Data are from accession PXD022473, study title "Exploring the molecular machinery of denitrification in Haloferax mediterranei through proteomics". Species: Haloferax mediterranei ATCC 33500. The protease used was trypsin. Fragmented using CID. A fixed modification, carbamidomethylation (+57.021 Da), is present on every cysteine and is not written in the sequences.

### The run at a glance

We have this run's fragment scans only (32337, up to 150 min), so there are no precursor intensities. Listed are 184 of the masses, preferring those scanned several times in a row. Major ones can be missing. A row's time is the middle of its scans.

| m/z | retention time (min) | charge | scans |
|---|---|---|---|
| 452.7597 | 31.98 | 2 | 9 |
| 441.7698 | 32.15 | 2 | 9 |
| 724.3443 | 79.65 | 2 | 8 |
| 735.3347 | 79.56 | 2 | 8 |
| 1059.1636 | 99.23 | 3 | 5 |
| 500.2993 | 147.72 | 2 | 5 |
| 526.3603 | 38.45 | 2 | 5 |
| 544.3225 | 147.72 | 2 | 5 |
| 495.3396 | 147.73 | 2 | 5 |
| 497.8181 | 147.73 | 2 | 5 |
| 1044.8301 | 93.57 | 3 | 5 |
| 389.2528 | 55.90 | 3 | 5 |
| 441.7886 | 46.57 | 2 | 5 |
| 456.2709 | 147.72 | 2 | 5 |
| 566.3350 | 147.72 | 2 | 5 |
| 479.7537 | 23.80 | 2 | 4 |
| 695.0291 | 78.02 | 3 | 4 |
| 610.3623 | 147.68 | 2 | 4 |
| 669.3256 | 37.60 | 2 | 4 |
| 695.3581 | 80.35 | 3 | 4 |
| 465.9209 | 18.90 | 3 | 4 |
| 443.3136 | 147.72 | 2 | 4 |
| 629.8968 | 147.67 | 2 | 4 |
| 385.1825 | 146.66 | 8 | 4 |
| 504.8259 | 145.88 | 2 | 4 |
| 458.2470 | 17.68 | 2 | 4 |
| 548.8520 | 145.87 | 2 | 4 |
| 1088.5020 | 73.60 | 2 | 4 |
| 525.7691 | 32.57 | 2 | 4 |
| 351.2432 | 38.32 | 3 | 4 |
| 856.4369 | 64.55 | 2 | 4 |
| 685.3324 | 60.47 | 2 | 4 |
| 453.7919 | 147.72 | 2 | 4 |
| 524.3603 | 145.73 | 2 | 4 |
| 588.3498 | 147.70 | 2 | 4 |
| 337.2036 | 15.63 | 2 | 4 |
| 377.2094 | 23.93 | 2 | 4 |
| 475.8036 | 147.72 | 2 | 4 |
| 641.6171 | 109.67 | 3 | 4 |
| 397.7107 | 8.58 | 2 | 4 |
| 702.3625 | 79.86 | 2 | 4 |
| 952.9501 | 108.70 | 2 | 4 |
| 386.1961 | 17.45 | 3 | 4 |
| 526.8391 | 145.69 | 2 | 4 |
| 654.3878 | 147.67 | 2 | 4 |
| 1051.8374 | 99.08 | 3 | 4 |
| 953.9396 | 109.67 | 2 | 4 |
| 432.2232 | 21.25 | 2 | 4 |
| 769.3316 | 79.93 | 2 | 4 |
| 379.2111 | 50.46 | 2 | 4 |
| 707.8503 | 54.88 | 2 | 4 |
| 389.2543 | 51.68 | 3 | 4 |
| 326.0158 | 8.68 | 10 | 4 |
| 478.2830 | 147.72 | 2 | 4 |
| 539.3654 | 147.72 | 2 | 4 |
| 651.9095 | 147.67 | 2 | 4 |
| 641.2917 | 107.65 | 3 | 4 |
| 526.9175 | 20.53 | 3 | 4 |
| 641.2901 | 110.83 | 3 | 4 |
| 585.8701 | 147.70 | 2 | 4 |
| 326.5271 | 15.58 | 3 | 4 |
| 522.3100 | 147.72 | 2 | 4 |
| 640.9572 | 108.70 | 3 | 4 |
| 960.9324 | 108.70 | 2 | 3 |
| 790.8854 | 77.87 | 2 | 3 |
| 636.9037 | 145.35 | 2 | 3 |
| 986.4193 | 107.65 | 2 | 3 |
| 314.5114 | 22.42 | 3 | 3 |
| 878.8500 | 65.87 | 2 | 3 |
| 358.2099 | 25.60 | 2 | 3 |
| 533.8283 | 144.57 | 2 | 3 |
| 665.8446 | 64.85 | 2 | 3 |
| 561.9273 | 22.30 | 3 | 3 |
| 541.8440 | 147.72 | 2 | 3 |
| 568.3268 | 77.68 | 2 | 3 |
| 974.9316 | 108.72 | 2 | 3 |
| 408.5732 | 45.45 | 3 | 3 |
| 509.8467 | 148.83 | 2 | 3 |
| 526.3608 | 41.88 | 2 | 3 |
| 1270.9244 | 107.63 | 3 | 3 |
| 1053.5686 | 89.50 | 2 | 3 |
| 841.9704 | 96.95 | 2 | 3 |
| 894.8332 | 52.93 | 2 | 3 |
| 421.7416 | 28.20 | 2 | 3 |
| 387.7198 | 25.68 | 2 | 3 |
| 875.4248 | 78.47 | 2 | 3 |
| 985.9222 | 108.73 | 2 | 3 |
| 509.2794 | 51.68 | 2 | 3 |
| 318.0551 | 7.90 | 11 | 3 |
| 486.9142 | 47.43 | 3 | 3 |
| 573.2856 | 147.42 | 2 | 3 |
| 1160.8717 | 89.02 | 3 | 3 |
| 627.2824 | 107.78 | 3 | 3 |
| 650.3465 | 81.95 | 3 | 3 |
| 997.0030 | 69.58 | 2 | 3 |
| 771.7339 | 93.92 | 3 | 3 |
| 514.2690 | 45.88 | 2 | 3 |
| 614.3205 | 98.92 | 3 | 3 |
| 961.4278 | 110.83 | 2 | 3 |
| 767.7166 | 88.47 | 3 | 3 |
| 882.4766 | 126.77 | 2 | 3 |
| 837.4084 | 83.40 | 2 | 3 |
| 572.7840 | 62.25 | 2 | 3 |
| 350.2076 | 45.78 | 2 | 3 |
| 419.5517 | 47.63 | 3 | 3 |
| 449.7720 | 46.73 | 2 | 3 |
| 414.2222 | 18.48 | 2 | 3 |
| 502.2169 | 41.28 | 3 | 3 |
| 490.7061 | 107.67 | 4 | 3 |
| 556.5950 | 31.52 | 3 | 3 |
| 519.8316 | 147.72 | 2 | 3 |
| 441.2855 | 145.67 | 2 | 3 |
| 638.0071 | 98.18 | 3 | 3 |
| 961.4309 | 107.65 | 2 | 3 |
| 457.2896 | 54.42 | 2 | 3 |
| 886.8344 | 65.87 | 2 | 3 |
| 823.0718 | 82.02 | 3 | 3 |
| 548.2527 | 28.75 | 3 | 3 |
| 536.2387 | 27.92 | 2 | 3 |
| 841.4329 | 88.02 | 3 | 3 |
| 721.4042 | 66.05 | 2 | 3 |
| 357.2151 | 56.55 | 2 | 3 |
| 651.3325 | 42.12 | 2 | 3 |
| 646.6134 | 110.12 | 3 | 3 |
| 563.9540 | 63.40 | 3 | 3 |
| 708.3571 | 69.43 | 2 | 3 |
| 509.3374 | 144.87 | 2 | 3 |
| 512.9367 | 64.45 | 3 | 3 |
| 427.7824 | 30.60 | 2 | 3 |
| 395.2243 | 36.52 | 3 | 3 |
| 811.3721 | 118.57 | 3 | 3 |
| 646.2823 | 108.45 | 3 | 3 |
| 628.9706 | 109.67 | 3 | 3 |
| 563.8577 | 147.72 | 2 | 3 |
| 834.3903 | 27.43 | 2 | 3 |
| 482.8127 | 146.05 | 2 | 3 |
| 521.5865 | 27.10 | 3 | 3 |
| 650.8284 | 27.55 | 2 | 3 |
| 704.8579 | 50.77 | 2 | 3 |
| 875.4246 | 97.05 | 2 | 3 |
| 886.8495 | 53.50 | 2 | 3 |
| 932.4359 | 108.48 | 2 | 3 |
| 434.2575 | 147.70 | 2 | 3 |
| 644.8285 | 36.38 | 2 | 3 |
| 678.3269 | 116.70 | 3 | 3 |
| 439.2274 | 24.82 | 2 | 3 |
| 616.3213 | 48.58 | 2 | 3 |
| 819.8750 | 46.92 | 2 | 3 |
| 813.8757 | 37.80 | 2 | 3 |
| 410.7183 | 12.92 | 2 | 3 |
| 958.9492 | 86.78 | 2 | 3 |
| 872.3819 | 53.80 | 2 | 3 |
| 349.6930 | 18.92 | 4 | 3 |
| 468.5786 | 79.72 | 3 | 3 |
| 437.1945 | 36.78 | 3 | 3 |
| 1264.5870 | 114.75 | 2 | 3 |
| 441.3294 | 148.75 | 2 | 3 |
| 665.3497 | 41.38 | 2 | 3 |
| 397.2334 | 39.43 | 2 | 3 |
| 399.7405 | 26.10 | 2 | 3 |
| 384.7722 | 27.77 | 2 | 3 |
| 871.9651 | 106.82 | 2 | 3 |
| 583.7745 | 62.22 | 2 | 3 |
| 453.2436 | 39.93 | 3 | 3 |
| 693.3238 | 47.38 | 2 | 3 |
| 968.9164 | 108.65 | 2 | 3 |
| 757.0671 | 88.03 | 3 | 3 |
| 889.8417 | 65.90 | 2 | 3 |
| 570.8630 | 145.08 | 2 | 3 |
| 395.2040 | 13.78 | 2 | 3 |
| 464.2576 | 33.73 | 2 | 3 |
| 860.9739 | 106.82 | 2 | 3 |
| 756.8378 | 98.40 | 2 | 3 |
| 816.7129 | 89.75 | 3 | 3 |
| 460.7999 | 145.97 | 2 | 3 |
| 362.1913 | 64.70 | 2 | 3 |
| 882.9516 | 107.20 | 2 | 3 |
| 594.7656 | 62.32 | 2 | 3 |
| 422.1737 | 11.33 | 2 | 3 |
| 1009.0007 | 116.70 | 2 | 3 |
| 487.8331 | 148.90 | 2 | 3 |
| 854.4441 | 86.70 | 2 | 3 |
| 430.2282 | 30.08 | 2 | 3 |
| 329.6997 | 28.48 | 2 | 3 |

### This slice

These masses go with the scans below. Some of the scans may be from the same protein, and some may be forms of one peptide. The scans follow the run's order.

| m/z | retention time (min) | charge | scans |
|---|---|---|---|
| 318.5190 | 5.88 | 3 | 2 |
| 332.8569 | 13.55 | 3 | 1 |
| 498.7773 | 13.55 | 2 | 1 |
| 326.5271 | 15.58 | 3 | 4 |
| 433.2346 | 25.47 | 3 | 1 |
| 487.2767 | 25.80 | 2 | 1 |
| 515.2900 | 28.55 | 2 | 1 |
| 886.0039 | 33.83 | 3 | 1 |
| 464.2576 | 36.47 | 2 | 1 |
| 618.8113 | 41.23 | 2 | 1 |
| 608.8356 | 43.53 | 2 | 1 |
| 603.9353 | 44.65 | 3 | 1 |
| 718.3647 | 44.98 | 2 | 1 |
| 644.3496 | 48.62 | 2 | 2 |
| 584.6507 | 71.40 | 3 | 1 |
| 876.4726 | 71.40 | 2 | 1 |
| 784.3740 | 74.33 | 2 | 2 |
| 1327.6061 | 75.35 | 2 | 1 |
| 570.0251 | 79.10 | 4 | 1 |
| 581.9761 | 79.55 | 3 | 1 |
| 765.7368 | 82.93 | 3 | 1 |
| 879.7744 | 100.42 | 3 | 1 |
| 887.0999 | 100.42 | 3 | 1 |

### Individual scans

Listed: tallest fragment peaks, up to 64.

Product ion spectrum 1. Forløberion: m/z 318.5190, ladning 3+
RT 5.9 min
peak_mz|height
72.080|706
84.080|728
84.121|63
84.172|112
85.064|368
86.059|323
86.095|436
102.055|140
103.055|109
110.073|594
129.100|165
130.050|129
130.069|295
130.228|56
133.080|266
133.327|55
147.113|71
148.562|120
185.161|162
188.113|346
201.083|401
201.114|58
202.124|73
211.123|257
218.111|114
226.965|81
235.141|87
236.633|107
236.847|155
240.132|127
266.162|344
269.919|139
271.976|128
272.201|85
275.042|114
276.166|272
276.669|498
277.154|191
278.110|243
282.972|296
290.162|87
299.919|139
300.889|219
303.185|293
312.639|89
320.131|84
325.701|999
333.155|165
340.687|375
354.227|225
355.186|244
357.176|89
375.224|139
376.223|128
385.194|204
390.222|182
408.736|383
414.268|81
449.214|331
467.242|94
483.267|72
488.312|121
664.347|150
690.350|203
Interpreted peaks: [(147.113, "y1 +K"), (375.224, "y3 +VE"), (188.113, "y3++"), (488.312, "y4 +I"), (266.162, "b2 +HK"), (290.162, "b5++ +AEI"), (130.069, "y2-NH3++"), (449.214, "b4-NH3"), (72.080, "immonium V"), (84.080, "immonium K-NH3"), (86.095, "immonium L/I"), (102.055, "immonium E"), (110.073, "immonium H")]
Interpretation: HKAEIVEK
Confidence: 80%

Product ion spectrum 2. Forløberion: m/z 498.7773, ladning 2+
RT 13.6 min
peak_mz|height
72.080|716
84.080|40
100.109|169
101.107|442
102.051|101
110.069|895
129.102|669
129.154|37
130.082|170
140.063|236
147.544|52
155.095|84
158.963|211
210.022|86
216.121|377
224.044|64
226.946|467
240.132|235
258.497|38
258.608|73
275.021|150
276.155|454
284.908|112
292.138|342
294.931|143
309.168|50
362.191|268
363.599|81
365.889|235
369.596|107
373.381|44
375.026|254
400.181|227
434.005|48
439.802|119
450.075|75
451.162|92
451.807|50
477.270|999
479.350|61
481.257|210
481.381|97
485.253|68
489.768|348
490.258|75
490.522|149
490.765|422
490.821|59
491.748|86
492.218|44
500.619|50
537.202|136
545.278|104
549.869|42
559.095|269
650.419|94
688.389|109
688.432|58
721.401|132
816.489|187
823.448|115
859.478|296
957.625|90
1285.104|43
Interpreted peaks: [(276.155, "y2 +EK"), (688.389, "y6"), (859.478, "y7 +K(+43.01)"), (309.168, "b2 +HK(+43.01)"), (721.401, "b6"), (129.102, "y1-H2O"), (292.138, "b2-NH3"), (362.191, "b3-H2O"), (492.218, "b4-NH3"), (489.768, "p-H2O++"), (490.258, "p-NH3++"), (72.080, "immonium V"), (84.080, "immonium K-NH3"), (101.107, "immonium K"), (110.069, "immonium H")]
Interpretation: HK(+43.01)AEIVEK
Confidence: 20%
Could also be: (+43.01)-HKAEIVEK 5%
The site of the modification is ambiguous.

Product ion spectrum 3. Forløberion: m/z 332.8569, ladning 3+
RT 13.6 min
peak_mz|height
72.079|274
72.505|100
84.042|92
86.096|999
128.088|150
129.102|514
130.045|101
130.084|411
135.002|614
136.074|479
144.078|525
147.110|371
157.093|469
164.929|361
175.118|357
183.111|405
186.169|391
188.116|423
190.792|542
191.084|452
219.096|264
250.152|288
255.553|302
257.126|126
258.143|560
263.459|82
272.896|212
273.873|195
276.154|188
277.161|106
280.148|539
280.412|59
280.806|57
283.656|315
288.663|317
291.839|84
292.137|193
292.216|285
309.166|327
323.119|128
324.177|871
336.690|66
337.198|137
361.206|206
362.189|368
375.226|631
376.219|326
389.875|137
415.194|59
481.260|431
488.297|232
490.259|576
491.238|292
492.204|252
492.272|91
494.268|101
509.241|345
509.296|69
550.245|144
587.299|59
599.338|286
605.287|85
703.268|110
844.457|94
Interpreted peaks: [(147.110, "y1 +K"), (276.154, "y2 +E"), (375.226, "y3 +V"), (188.116, "y3++"), (309.166, "b2 +HK(+43.01)"), (509.241, "b4 +AE"), (361.206, "b6++ +IV"), (129.102, "y1-H2O"), (130.084, "y1-NH3"), (258.143, "y2-H2O"), (599.338, "y5-H2O"), (292.137, "b2-NH3"), (362.189, "b3-H2O"), (491.238, "b4-H2O"), (72.079, "immonium V"), (86.096, "immonium L/I")]
Interpretation: HK(+43.01)AEIVEK
Confidence: 65%
Could also be: (+43.01)-HKAEIVEK 25%
The site of the modification is ambiguous.

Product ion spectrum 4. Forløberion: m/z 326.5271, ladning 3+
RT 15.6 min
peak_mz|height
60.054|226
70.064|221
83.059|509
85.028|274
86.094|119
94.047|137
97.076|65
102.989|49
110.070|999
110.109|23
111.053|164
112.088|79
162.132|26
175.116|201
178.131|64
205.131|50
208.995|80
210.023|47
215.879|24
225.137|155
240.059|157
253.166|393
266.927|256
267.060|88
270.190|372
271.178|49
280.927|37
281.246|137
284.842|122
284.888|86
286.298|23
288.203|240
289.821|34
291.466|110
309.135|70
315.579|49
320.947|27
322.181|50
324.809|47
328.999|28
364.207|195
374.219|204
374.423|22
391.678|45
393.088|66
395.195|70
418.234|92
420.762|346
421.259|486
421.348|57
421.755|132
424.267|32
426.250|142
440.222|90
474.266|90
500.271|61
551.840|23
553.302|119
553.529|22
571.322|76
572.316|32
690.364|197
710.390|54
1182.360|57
Interpreted peaks: [(175.116, "y1 +R"), (288.203, "y2 +I"), (474.266, "y4 +GE"), (571.322, "y5 +P"), (364.207, "y6++ +R"), (420.762, "y7++ +L"), (690.364, "b6"), (270.190, "y2-H2O"), (271.178, "y2-NH3"), (553.302, "y5-H2O"), (710.390, "y6-NH3"), (424.267, "LRPG internal"), (440.222, "RPGE internal"), (70.064, "immonium P"), (86.094, "immonium L/I"), (110.070, "immonium H"), (112.088, "immonium R-NH3")]
Interpretation: HLRPGEIR
Confidence: 99%

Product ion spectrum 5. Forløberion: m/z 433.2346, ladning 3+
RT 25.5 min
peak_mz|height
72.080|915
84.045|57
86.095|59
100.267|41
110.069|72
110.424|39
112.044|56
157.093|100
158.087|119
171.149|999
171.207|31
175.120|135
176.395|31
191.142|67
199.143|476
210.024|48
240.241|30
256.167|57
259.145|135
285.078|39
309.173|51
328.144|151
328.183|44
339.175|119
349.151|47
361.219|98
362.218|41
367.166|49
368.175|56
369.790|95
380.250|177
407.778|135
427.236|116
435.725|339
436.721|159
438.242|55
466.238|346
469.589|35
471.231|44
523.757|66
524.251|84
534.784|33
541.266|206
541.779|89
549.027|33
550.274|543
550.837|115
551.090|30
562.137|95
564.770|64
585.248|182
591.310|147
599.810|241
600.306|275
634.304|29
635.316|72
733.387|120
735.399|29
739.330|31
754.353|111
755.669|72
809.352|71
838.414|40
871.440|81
Interpreted peaks: [(175.120, "y1 +R"), (361.219, "y3 +SV"), (634.304, "y6 +SAD"), (733.387, "y7 +V"), (435.725, "y8++ +H"), (550.274, "y11++ +GTA"), (599.810, "y12++ +V"), (199.143, "b2 +VV"), (256.167, "b3 +G"), (541.266, "y11-H2O++"), (591.310, "y12-NH3++"), (171.149, "a2"), (427.236, "p-H2O+++"), (72.080, "immonium V"), (110.069, "immonium H"), (600.306, "y12++ iso1")]
Interpretation: VVGTAHVSADSVR
Confidence: 99%

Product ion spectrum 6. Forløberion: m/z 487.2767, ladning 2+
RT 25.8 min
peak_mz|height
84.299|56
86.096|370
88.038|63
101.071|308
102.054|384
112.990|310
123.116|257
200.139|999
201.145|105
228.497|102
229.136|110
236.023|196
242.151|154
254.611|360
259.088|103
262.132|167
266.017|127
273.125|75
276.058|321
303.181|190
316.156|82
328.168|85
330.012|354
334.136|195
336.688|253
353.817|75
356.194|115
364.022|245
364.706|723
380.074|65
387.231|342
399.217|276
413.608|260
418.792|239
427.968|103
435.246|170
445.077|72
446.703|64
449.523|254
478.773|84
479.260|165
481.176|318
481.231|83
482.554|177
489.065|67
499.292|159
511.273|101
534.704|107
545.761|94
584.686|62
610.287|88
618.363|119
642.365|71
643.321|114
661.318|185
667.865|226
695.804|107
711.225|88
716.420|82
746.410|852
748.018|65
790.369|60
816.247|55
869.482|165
Interpreted peaks: none
Interpretation: unidentified

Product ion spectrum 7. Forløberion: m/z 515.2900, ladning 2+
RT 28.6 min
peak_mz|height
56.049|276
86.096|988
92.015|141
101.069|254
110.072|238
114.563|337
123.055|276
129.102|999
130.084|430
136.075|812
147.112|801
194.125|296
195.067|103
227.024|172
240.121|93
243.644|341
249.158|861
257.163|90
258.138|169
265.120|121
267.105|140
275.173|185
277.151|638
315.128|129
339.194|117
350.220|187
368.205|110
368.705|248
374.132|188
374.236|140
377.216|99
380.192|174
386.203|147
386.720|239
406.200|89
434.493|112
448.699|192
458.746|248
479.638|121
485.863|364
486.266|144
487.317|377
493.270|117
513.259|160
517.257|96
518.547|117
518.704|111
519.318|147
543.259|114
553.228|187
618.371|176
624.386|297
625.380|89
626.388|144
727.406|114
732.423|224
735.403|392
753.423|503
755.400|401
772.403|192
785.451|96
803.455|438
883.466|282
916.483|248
Interpreted peaks: [(147.112, "y1 +K"), (275.173, "y2 +Q"), (374.236, "y3 +V"), (487.317, "y4 +L"), (624.386, "y5 +H"), (753.423, "y6 +E"), (377.216, "y6++"), (916.483, "y7 +Y"), (458.746, "y7++"), (277.151, "b2 +LY"), (406.200, "b3 +E"), (543.259, "b4 +H"), (755.400, "b6 +LV"), (883.466, "b7 +Q"), (129.102, "y1-H2O"), (130.084, "y1-NH3"), (735.403, "y6-H2O"), (368.205, "y6-H2O++"), (368.705, "y6-NH3++"), (249.158, "a2"), (350.220, "HLV internal"), (380.192, "EHL internal"), (86.096, "immonium L/I"), (101.069, "immonium Q"), (110.072, "immonium H"), (136.075, "immonium Y")]
Interpretation: LYEHLVQK
Confidence: 99%

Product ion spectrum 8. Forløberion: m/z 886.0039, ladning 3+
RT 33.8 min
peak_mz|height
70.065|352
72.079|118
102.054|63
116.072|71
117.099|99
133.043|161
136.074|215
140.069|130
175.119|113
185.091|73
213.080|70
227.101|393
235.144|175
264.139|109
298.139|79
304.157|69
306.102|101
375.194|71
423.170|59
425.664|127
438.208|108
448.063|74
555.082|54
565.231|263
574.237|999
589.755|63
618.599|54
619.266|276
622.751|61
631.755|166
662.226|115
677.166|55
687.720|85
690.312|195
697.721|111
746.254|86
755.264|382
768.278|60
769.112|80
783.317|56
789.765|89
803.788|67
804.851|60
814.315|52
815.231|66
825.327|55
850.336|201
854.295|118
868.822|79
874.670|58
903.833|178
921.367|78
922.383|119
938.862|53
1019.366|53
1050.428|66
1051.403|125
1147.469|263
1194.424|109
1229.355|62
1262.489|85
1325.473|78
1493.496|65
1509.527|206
Interpreted peaks: [(175.119, "y1 +R"), (304.157, "y2 +E"), (375.194, "y3 +A"), (619.266, "y5 +DE"), (690.312, "y6 +A"), (850.336, "y7 +C"), (425.664, "y7++"), (921.367, "y8 +A"), (1050.428, "y9 +E"), (1147.469, "y10 +P"), (574.237, "y10++"), (1262.489, "y11 +D"), (631.755, "y11++"), (423.170, "b3 +VYC"), (1194.424, "b9"), (662.226, "b10++ +E"), (1509.527, "b12 +AD"), (755.264, "b12++"), (803.788, "b13++ +P"), (903.833, "b15++ +EA"), (1019.366, "b17++ +CA"), (565.231, "y10-H2O++"), (622.751, "y11-H2O++"), (1051.403, "y18-NH3++"), (746.254, "b12-H2O++"), (235.144, "a2"), (227.101, "PE internal"), (298.139, "PEA internal"), (70.065, "immonium P"), (72.079, "immonium V"), (102.054, "immonium E"), (133.043, "immonium C(cam)"), (136.074, "immonium Y")]
Interpretation: VYCDCHTEEEADPEACADEAER
Confidence: 99%

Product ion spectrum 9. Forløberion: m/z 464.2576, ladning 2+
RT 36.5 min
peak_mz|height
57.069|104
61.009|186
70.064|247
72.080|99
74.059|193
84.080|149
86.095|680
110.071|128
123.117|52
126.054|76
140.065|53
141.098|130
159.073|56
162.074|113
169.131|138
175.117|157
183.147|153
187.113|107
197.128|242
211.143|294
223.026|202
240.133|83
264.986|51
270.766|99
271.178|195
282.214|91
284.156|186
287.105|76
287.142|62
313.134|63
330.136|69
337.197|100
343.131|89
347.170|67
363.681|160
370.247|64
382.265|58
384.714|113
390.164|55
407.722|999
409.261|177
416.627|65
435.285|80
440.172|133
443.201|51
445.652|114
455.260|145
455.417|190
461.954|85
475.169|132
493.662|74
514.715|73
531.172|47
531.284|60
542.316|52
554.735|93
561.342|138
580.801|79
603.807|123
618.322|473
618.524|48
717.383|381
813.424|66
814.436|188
Interpreted peaks: none
Interpretation: unidentified

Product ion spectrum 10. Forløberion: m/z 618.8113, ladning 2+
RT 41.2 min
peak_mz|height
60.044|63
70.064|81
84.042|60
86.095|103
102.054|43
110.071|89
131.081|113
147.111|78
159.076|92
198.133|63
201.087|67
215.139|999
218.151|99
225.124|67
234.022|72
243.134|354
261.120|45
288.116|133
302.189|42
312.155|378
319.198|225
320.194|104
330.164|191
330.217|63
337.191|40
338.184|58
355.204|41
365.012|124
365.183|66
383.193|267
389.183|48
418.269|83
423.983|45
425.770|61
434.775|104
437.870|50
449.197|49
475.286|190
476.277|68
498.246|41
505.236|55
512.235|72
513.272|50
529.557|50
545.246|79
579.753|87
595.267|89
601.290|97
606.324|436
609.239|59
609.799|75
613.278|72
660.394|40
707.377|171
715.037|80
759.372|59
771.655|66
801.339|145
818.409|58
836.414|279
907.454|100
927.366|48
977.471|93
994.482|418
Interpreted peaks: [(147.111, "y1 +K"), (218.151, "y2 +A"), (319.198, "y3 +T"), (418.269, "y4 +V"), (475.286, "y5 +G"), (606.324, "y6 +M"), (707.377, "y7 +T"), (836.414, "y8 +E"), (907.454, "y9 +A"), (994.482, "y10 +S"), (243.134, "b2 +EL"), (330.164, "b3 +S"), (818.409, "y8-H2O"), (977.471, "y10-NH3"), (225.124, "b2-H2O"), (312.155, "b3-H2O"), (383.193, "b4-H2O"), (512.235, "b5-H2O"), (613.278, "b6-H2O"), (801.339, "b8-H2O"), (102.054, "a1"), (215.139, "a2"), (609.799, "p-H2O++"), (131.081, "SA-CO internal"), (159.076, "SA internal"), (201.087, "AE internal"), (288.116, "SAE internal"), (389.183, "TMGV internal"), (60.044, "immonium S"), (86.095, "immonium L/I")]
Interpretation: ELSAETMGVTAK
Confidence: 99%

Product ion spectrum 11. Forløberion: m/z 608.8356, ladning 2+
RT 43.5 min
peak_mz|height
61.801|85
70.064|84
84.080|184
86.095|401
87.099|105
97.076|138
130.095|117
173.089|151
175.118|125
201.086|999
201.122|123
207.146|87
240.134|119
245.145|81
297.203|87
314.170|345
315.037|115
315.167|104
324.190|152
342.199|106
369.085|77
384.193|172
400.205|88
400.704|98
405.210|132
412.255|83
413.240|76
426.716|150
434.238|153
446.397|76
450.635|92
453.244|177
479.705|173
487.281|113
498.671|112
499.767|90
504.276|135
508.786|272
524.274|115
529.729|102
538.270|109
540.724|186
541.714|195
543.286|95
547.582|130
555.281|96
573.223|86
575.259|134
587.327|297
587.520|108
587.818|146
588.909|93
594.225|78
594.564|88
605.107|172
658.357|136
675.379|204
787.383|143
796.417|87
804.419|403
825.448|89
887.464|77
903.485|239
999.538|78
Interpreted peaks: [(175.118, "y1 +R"), (405.210, "y3 +TE"), (504.276, "y4 +V"), (675.379, "y5 +K(+43.01)"), (804.419, "y6 +E"), (903.485, "y7 +V"), (508.786, "y8++ +I"), (201.086, "b2 +AE"), (314.170, "b3 +I"), (413.240, "b4 +V"), (658.357, "y5-NH3"), (787.383, "y6-NH3"), (999.538, "y8-NH3"), (524.274, "b5-H2O"), (173.089, "a2"), (201.122, "VT internal"), (324.190, "EIV-H2O internal"), (342.199, "EIV internal"), (86.095, "immonium L/I")]
Interpretation: AEIVEK(+43.01)VTER
Confidence: 90%

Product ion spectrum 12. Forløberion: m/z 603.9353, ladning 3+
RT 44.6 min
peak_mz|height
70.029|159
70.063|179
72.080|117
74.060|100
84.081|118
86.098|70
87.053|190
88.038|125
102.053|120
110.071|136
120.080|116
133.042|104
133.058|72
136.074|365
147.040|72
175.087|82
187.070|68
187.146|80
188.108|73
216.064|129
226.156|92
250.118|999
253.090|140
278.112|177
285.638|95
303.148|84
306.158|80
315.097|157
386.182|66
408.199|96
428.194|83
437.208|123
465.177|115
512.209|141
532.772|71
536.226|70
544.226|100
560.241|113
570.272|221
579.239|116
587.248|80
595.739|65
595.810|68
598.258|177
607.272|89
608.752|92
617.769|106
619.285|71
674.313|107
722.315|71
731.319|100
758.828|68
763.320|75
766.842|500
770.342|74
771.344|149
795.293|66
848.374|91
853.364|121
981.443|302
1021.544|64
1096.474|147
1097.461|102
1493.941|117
Interpreted peaks: [(306.158, "y2 +MR"), (570.272, "y4 +YT"), (285.638, "y4++"), (770.342, "y6 +AE"), (981.443, "y8 +PN"), (1096.474, "y9 +D"), (731.319, "y12++ +DLH"), (766.842, "y13++ +A"), (848.374, "y14++ +Y"), (278.112, "b2 +NY"), (608.752, "y10-NH3++"), (722.315, "y12-H2O++"), (560.241, "b5-NH3"), (512.209, "b9-NH3++"), (250.118, "a2"), (598.258, "p-NH3+++"), (187.070, "AD internal"), (70.063, "immonium P"), (74.060, "immonium T"), (86.098, "immonium L/I"), (88.038, "immonium D"), (110.071, "immonium H"), (136.074, "immonium Y")]
Interpretation: NYADLHDPNAEYTMR
Confidence: 99%

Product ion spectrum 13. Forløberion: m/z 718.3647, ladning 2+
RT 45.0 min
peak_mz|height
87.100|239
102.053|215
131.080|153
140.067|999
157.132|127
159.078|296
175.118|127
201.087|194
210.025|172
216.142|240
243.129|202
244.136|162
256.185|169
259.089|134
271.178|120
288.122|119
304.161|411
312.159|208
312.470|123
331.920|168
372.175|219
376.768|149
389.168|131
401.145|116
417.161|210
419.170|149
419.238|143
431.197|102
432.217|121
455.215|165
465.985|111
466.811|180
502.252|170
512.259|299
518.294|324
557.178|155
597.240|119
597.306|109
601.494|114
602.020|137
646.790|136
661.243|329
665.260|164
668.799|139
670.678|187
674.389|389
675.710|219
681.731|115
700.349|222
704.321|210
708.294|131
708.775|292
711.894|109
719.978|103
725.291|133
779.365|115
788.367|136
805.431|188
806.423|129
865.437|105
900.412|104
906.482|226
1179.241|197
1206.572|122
Compared with scan 10, this peptide measures about 199.11 Da heavier. Shared peaks include that scan's b2. Shifted by that mass: scan 10's y3 to 518.294 (y4 here), y5 to 674.389 (y6 here), y6 to 805.431 (y7 here), y7 to 906.482 (y8 here).
Interpreted peaks: [(175.118, "y1 +R"), (518.294, "y4 +TAK(+43.01)"), (674.389, "y6 +GV"), (805.431, "y7 +M"), (906.482, "y8 +T"), (597.306, "y11++ +SAE"), (243.129, "b2 +EL"), (312.159, "b3-H2O"), (900.412, "b9-H2O"), (102.053, "a1")]
Interpretation: ELSAETMGVTAK(+43.01)R
Confidence: 85%

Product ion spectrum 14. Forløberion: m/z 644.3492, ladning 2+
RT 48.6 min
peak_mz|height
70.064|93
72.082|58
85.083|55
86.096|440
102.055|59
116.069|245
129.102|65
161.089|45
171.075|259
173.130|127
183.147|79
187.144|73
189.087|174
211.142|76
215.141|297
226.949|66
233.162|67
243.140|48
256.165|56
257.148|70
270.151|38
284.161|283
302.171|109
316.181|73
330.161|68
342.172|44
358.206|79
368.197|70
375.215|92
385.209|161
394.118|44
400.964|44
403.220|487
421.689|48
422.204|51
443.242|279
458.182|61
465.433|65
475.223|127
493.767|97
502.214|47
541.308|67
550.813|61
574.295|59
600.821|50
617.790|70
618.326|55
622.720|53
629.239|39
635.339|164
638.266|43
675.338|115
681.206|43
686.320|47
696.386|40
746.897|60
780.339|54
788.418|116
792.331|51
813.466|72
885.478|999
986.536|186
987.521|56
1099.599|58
Interpreted peaks: [(475.223, "y4"), (574.295, "y5 +V"), (675.338, "y6 +T"), (788.418, "y7 +I"), (885.478, "y8 +P"), (443.242, "y8++"), (986.536, "y9 +T"), (493.767, "y9++"), (1099.599, "y10 +L"), (600.821, "y11++ +T"), (189.087, "b2 +ST"), (302.171, "b3 +L"), (403.220, "b4 +T"), (813.466, "b8"), (541.308, "y10-H2O++"), (171.075, "b2-H2O"), (284.161, "b3-H2O"), (385.209, "b4-H2O"), (696.386, "b7-H2O"), (161.089, "a2"), (635.339, "p-H2O++"), (183.147, "PI-CO internal"), (211.142, "PI internal"), (70.064, "immonium P"), (72.082, "immonium V"), (86.096, "immonium L/I"), (102.055, "immonium E")]
Interpretation: STLTPITVGENR
Confidence: 99%

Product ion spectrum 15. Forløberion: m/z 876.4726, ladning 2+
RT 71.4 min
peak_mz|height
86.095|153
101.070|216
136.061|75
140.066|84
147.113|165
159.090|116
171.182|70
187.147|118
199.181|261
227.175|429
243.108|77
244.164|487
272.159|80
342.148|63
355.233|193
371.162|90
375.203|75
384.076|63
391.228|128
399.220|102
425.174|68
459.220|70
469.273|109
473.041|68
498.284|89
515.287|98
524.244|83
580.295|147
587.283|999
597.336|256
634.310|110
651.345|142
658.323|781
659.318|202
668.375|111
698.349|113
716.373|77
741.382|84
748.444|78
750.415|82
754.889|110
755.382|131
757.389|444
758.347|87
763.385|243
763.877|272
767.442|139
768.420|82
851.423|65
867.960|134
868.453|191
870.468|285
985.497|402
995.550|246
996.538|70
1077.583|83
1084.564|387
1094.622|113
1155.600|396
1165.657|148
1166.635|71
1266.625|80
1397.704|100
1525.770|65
Interpreted peaks: [(147.113, "y1 +K"), (244.164, "y2 +P"), (375.203, "y3 +M"), (587.283, "y5 +PD"), (658.323, "y6 +A"), (757.389, "y7 +V"), (870.468, "y8 +I"), (985.497, "y9 +D"), (1084.564, "y10 +V"), (1155.600, "y11 +A"), (1397.704, "y13 +NQ"), (1525.770, "y14 +Q"), (763.385, "y14++"), (227.175, "b2 +LI"), (355.233, "b3 +Q"), (469.273, "b4 +N"), (597.336, "b5 +Q"), (668.375, "b6 +A"), (767.442, "b7 +V"), (995.550, "b9 +DI"), (1094.622, "b10 +V"), (1165.657, "b11 +A"), (1266.625, "y12-NH3"), (754.889, "y14-NH3++"), (651.345, "b6-NH3"), (750.415, "b7-NH3"), (1077.583, "b10-NH3"), (199.181, "a2"), (867.960, "p-NH3++"), (243.108, "QN internal"), (399.220, "AVDI internal"), (86.095, "immonium L/I"), (101.070, "immonium Q")]
Interpretation: LIQNQAVDIVAPDMPK
Confidence: 99%

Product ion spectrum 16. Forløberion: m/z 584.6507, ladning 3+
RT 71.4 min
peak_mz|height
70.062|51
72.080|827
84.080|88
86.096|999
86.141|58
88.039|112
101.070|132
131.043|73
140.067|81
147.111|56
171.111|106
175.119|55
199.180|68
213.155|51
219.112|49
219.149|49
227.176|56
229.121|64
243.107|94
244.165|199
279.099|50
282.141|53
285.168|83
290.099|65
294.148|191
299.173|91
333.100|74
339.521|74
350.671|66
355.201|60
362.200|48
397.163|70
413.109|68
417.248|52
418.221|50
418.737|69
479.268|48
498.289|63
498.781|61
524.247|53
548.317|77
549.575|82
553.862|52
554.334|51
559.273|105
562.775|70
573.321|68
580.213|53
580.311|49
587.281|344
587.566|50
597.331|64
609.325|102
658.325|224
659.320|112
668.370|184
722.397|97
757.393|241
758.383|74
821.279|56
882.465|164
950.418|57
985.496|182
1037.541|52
The same neutral mass as scan 15, in a different charge state and at about the same time. Recurring here: that scan's b5, b6, y1, y2, y5, y6, y7 and y9.
Interpreted peaks: [(147.111, "y1 +K"), (244.165, "y2 +P"), (587.281, "y5 +PDM"), (294.148, "y5++"), (658.325, "y6 +A"), (757.393, "y7 +V"), (985.496, "y9 +DI"), (227.176, "b2 +LI"), (597.331, "b5 +QNQ"), (668.370, "b6 +A"), (882.465, "b8 +VD"), (580.311, "b5-NH3"), (199.180, "a2"), (171.111, "AV internal"), (243.107, "QN internal"), (72.080, "immonium V"), (84.080, "immonium K-NH3"), (86.096, "immonium L/I"), (88.039, "immonium D"), (101.070, "immonium Q")]
Interpretation: LIQNQAVDIVAPDMPK
Confidence: 99%

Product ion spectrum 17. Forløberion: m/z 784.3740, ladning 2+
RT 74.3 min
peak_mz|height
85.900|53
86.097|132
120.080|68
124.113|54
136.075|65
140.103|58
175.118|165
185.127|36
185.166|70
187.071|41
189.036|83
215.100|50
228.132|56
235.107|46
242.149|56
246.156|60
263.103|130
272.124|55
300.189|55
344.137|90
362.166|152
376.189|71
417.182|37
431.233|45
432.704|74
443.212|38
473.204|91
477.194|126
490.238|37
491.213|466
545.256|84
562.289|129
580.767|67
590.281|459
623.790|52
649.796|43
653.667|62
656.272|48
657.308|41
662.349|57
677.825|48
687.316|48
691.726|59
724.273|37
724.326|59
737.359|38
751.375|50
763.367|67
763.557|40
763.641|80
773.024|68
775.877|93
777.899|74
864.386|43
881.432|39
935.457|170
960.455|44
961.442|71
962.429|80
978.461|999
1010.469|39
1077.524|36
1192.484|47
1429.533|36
Interpreted peaks: [(175.118, "y1 +R"), (737.359, "y5"), (1077.524, "y9"), (263.103, "b2 +FD"), (376.189, "b3 +L"), (491.213, "b4 +D"), (590.281, "b5 +V"), (978.461, "b9"), (864.386, "y7-NH3"), (432.704, "y7-NH3++"), (961.442, "y8-NH3"), (473.204, "b4-H2O"), (960.455, "b9-H2O"), (235.107, "a2"), (562.289, "a5"), (443.212, "DLDV internal"), (86.097, "immonium L/I"), (120.080, "immonium F")]
Interpretation: FDLDVPSGFEK(+43.01)DR
Confidence: 85%

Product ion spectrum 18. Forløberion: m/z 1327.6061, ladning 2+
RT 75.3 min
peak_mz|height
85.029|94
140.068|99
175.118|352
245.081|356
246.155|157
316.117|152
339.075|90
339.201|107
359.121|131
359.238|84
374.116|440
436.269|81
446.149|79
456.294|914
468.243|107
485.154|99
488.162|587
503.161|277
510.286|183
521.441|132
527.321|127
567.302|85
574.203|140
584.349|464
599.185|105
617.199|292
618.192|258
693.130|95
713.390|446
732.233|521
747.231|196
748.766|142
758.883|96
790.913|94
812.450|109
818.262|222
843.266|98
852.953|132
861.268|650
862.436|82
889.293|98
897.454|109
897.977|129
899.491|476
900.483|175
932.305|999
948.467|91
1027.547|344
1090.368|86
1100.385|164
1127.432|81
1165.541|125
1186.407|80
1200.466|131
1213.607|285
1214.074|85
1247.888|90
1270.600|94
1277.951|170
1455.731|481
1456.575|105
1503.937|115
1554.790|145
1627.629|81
Interpreted peaks: none
Interpretation: unassigned

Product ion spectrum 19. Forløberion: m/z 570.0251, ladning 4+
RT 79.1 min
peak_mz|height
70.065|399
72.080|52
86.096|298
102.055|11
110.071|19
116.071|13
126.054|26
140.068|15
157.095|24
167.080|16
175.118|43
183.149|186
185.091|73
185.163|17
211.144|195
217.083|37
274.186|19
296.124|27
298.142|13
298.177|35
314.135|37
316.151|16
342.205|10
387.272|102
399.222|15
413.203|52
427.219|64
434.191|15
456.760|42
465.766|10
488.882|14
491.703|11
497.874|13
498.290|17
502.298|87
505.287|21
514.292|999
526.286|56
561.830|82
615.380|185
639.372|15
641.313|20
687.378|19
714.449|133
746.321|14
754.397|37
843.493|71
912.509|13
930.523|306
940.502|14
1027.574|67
Interpreted peaks: none
Interpretation: unassigned
Seems to contain ions of: LPSEVLDLVR (2+, m/z 570.83): y1 175.118, b2 211.144, y2 274.186, b3 298.177, y3 387.272, b4 427.219, y4 502.298, b5 526.286, y5 615.380, b6 639.372, y6 714.449, b7 754.397, y7 843.493, y8 930.523, y9 1027.574

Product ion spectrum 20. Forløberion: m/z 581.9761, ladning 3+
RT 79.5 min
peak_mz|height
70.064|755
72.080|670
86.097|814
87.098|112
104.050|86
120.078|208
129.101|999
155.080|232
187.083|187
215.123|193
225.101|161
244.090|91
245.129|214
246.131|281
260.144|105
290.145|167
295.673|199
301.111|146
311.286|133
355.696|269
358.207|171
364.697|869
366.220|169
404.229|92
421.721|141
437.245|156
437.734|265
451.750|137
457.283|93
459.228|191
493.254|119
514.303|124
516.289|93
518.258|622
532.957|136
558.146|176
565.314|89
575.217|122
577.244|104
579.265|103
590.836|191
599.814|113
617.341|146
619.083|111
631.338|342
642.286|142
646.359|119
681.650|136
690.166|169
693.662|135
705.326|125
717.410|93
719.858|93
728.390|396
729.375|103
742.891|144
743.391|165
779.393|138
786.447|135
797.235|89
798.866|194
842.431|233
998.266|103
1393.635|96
Interpreted peaks: [(290.145, "y2 +DR"), (518.258, "y4 +DI"), (631.338, "y5 +L"), (728.390, "y6 +P"), (364.697, "y6++"), (842.431, "y7 +N"), (421.721, "y7++"), (742.891, "y13++"), (260.144, "b2 +MK"), (617.341, "b5 +PFI"), (451.750, "b8++ +VGE"), (355.696, "y6-H2O++"), (244.090, "EN internal"), (245.129, "PF internal"), (457.283, "PFIV internal"), (514.303, "PFIVG internal"), (70.064, "immonium P"), (72.080, "immonium V"), (86.097, "immonium L/I"), (104.050, "immonium M"), (120.078, "immonium F"), (743.391, "y13++ iso1")]
Interpretation: MKPFIVGENPLDIDR
Confidence: 99%

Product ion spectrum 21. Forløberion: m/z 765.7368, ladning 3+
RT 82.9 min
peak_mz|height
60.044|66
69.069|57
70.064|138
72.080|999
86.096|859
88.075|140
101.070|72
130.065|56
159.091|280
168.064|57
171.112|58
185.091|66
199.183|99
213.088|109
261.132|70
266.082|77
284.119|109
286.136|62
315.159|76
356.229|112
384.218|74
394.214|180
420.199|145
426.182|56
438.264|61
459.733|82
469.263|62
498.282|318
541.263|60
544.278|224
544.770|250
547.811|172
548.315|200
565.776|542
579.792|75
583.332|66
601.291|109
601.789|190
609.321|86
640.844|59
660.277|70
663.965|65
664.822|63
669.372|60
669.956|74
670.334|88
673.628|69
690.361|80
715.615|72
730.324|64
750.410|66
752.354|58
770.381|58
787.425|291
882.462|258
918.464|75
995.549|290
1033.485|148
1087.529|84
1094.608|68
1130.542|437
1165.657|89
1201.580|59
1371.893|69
Interpreted peaks: [(420.199, "y4"), (690.361, "y6 +K(+43.01)V"), (787.425, "y7 +P"), (394.214, "y7++"), (918.464, "y8 +M"), (459.733, "y8++"), (1033.485, "y9 +D"), (1130.542, "y10 +P"), (565.776, "y10++"), (1201.580, "y11 +A"), (601.291, "y11++"), (882.462, "b8"), (995.549, "b9 +I"), (1094.608, "b10 +V"), (1165.657, "b11 +A"), (750.410, "b7-NH3"), (199.183, "a2"), (171.112, "AV internal"), (185.091, "PD-CO internal"), (213.088, "PD internal"), (286.136, "AVD internal"), (70.064, "immonium P"), (72.080, "immonium V"), (86.096, "immonium L/I"), (101.070, "immonium Q")]
Interpretation: LIQNQAVDIVAPDMPK(+43.01)VGGMR
Confidence: 40%

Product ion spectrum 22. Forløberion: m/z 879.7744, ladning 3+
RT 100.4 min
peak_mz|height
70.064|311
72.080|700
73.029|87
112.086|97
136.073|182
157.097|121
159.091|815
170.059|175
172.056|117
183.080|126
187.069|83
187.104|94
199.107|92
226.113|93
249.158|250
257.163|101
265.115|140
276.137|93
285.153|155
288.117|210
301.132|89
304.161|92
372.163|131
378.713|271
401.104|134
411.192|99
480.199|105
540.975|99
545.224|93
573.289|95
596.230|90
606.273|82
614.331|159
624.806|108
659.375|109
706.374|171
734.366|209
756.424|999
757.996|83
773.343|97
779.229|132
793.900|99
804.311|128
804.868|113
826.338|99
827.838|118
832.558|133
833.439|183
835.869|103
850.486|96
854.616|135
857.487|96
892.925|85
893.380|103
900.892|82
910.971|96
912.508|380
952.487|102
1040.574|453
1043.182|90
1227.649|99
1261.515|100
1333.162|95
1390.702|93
Interpreted peaks: [(304.161, "y2 +ER"), (659.375, "y5 +ELI"), (756.424, "y6 +P"), (378.713, "y6++"), (912.508, "y8 +GV"), (1040.574, "y10 +GA"), (952.487, "y18++"), (734.366, "b7"), (833.439, "b8 +V"), (249.158, "a2"), (706.374, "a7"), (157.097, "VG internal"), (187.069, "DA internal"), (285.153, "GAGV internal"), (288.117, "TDA internal"), (372.163, "WGAG internal"), (70.064, "immonium P"), (72.080, "immonium V"), (112.086, "immonium R-NH3"), (136.073, "immonium Y"), (159.091, "immonium W")]
Interpretation: IYTDAGIVGTGEAYWGAGVPELIER
Confidence: 90%

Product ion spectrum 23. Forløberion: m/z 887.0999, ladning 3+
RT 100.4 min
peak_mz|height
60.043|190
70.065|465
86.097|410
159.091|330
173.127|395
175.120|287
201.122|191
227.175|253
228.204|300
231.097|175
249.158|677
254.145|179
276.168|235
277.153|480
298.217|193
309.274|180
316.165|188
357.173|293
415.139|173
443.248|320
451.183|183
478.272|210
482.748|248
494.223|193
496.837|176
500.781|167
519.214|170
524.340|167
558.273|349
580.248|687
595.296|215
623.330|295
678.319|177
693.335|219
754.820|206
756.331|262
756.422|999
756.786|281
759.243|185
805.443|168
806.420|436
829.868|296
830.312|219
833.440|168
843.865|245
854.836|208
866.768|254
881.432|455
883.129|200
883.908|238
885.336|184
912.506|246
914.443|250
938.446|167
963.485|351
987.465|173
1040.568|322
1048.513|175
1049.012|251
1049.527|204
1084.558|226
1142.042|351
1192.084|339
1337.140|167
Interpreted peaks: [(175.120, "y1 +R"), (756.422, "y6"), (912.506, "y8 +GV"), (1040.568, "y10 +GA"), (963.485, "y18++"), (1192.084, "y23++"), (277.153, "b2 +IY"), (833.440, "b8"), (1048.513, "b11 +GTG"), (249.158, "a2"), (805.443, "a8"), (881.432, "p-NH3+++"), (357.173, "DAGI internal"), (451.183, "YTDA internal"), (70.065, "immonium P"), (86.097, "immonium L/I"), (159.091, "immonium W")]
Interpretation: IYTDAGIVGTGEAYWGAGVPELIER, carrying a sodium ion in place of a proton (+21.982 Da) at an undetermined site
Confidence: 40%
Could also be: TVELDDDNGPELDPALSALLSCGTR picked at isotope +1 25%
The fragments do not clearly separate these candidates.

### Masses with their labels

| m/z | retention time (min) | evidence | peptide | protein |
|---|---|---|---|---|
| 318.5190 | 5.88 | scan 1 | HKAEIVEK (uncertain) | gnaD, if the peptide is right |
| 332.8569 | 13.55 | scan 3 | HK(+43.01)AEIVEK (site uncertain) | gnaD |
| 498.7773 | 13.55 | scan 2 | HK(+43.01)AEIVEK (only a guess) | gnaD, if the peptide is right |
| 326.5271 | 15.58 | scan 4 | HLRPGEIR | gnaD |
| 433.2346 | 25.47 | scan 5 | VVGTAHVSADSVR | traB |
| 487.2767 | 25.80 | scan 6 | unlabelled | - |
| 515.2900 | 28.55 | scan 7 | LYEHLVQK | gnaD |
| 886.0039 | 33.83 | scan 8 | VYCDCHTEEEADPEACADEAER | gnaD |
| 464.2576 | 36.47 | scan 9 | unlabelled | - |
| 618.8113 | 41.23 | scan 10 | ELSAETMGVTAK | gnaD |
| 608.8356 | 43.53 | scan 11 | AEIVEK(+43.01)VTER | gnaD |
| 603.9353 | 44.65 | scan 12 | NYADLHDPNAEYTMR | gnaD |
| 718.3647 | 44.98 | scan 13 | ELSAETMGVTAK(+43.01)R | gnaD |
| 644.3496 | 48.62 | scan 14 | STLTPITVGENR | gnaD |
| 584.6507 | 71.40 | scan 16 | LIQNQAVDIVAPDMPK | gnaD |
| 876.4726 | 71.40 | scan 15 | LIQNQAVDIVAPDMPK | gnaD |
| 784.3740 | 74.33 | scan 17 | FDLDVPSGFEK(+43.01)DR | gnaD |
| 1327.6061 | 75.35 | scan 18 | unlabelled | - |
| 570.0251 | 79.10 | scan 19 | unlabelled | - |
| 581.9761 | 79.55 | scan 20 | MKPFIVGENPLDIDR | gnaD |
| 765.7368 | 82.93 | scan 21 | LIQNQAVDIVAPDMPK(+43.01)VGGMR (only a guess) | gnaD, if the peptide is right |
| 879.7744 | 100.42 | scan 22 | IYTDAGIVGTGEAYWGAGVPELIER | gnaD |
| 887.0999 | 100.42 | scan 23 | IYTDAGIVGTGEAYWGAGVPELIER with a sodium ion in place of a proton (+21.982 Da) (unlocalised) (only a guess) | gnaD, if the peptide is right |

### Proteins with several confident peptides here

- Scans 3, 4, 7, 8, 10, 11, 12, 13, 14, 15, 16, 17, 20 and 22: 13 peptides of Gluconate dehydratase (gnaD, I3R4V0). These scans cover residues 4-31, 58-105, 153-174, 186-198, 202-221, 274-285 and 294-309 of its 412 residues. Scans 1, 2, 21 and 23 may belong here too.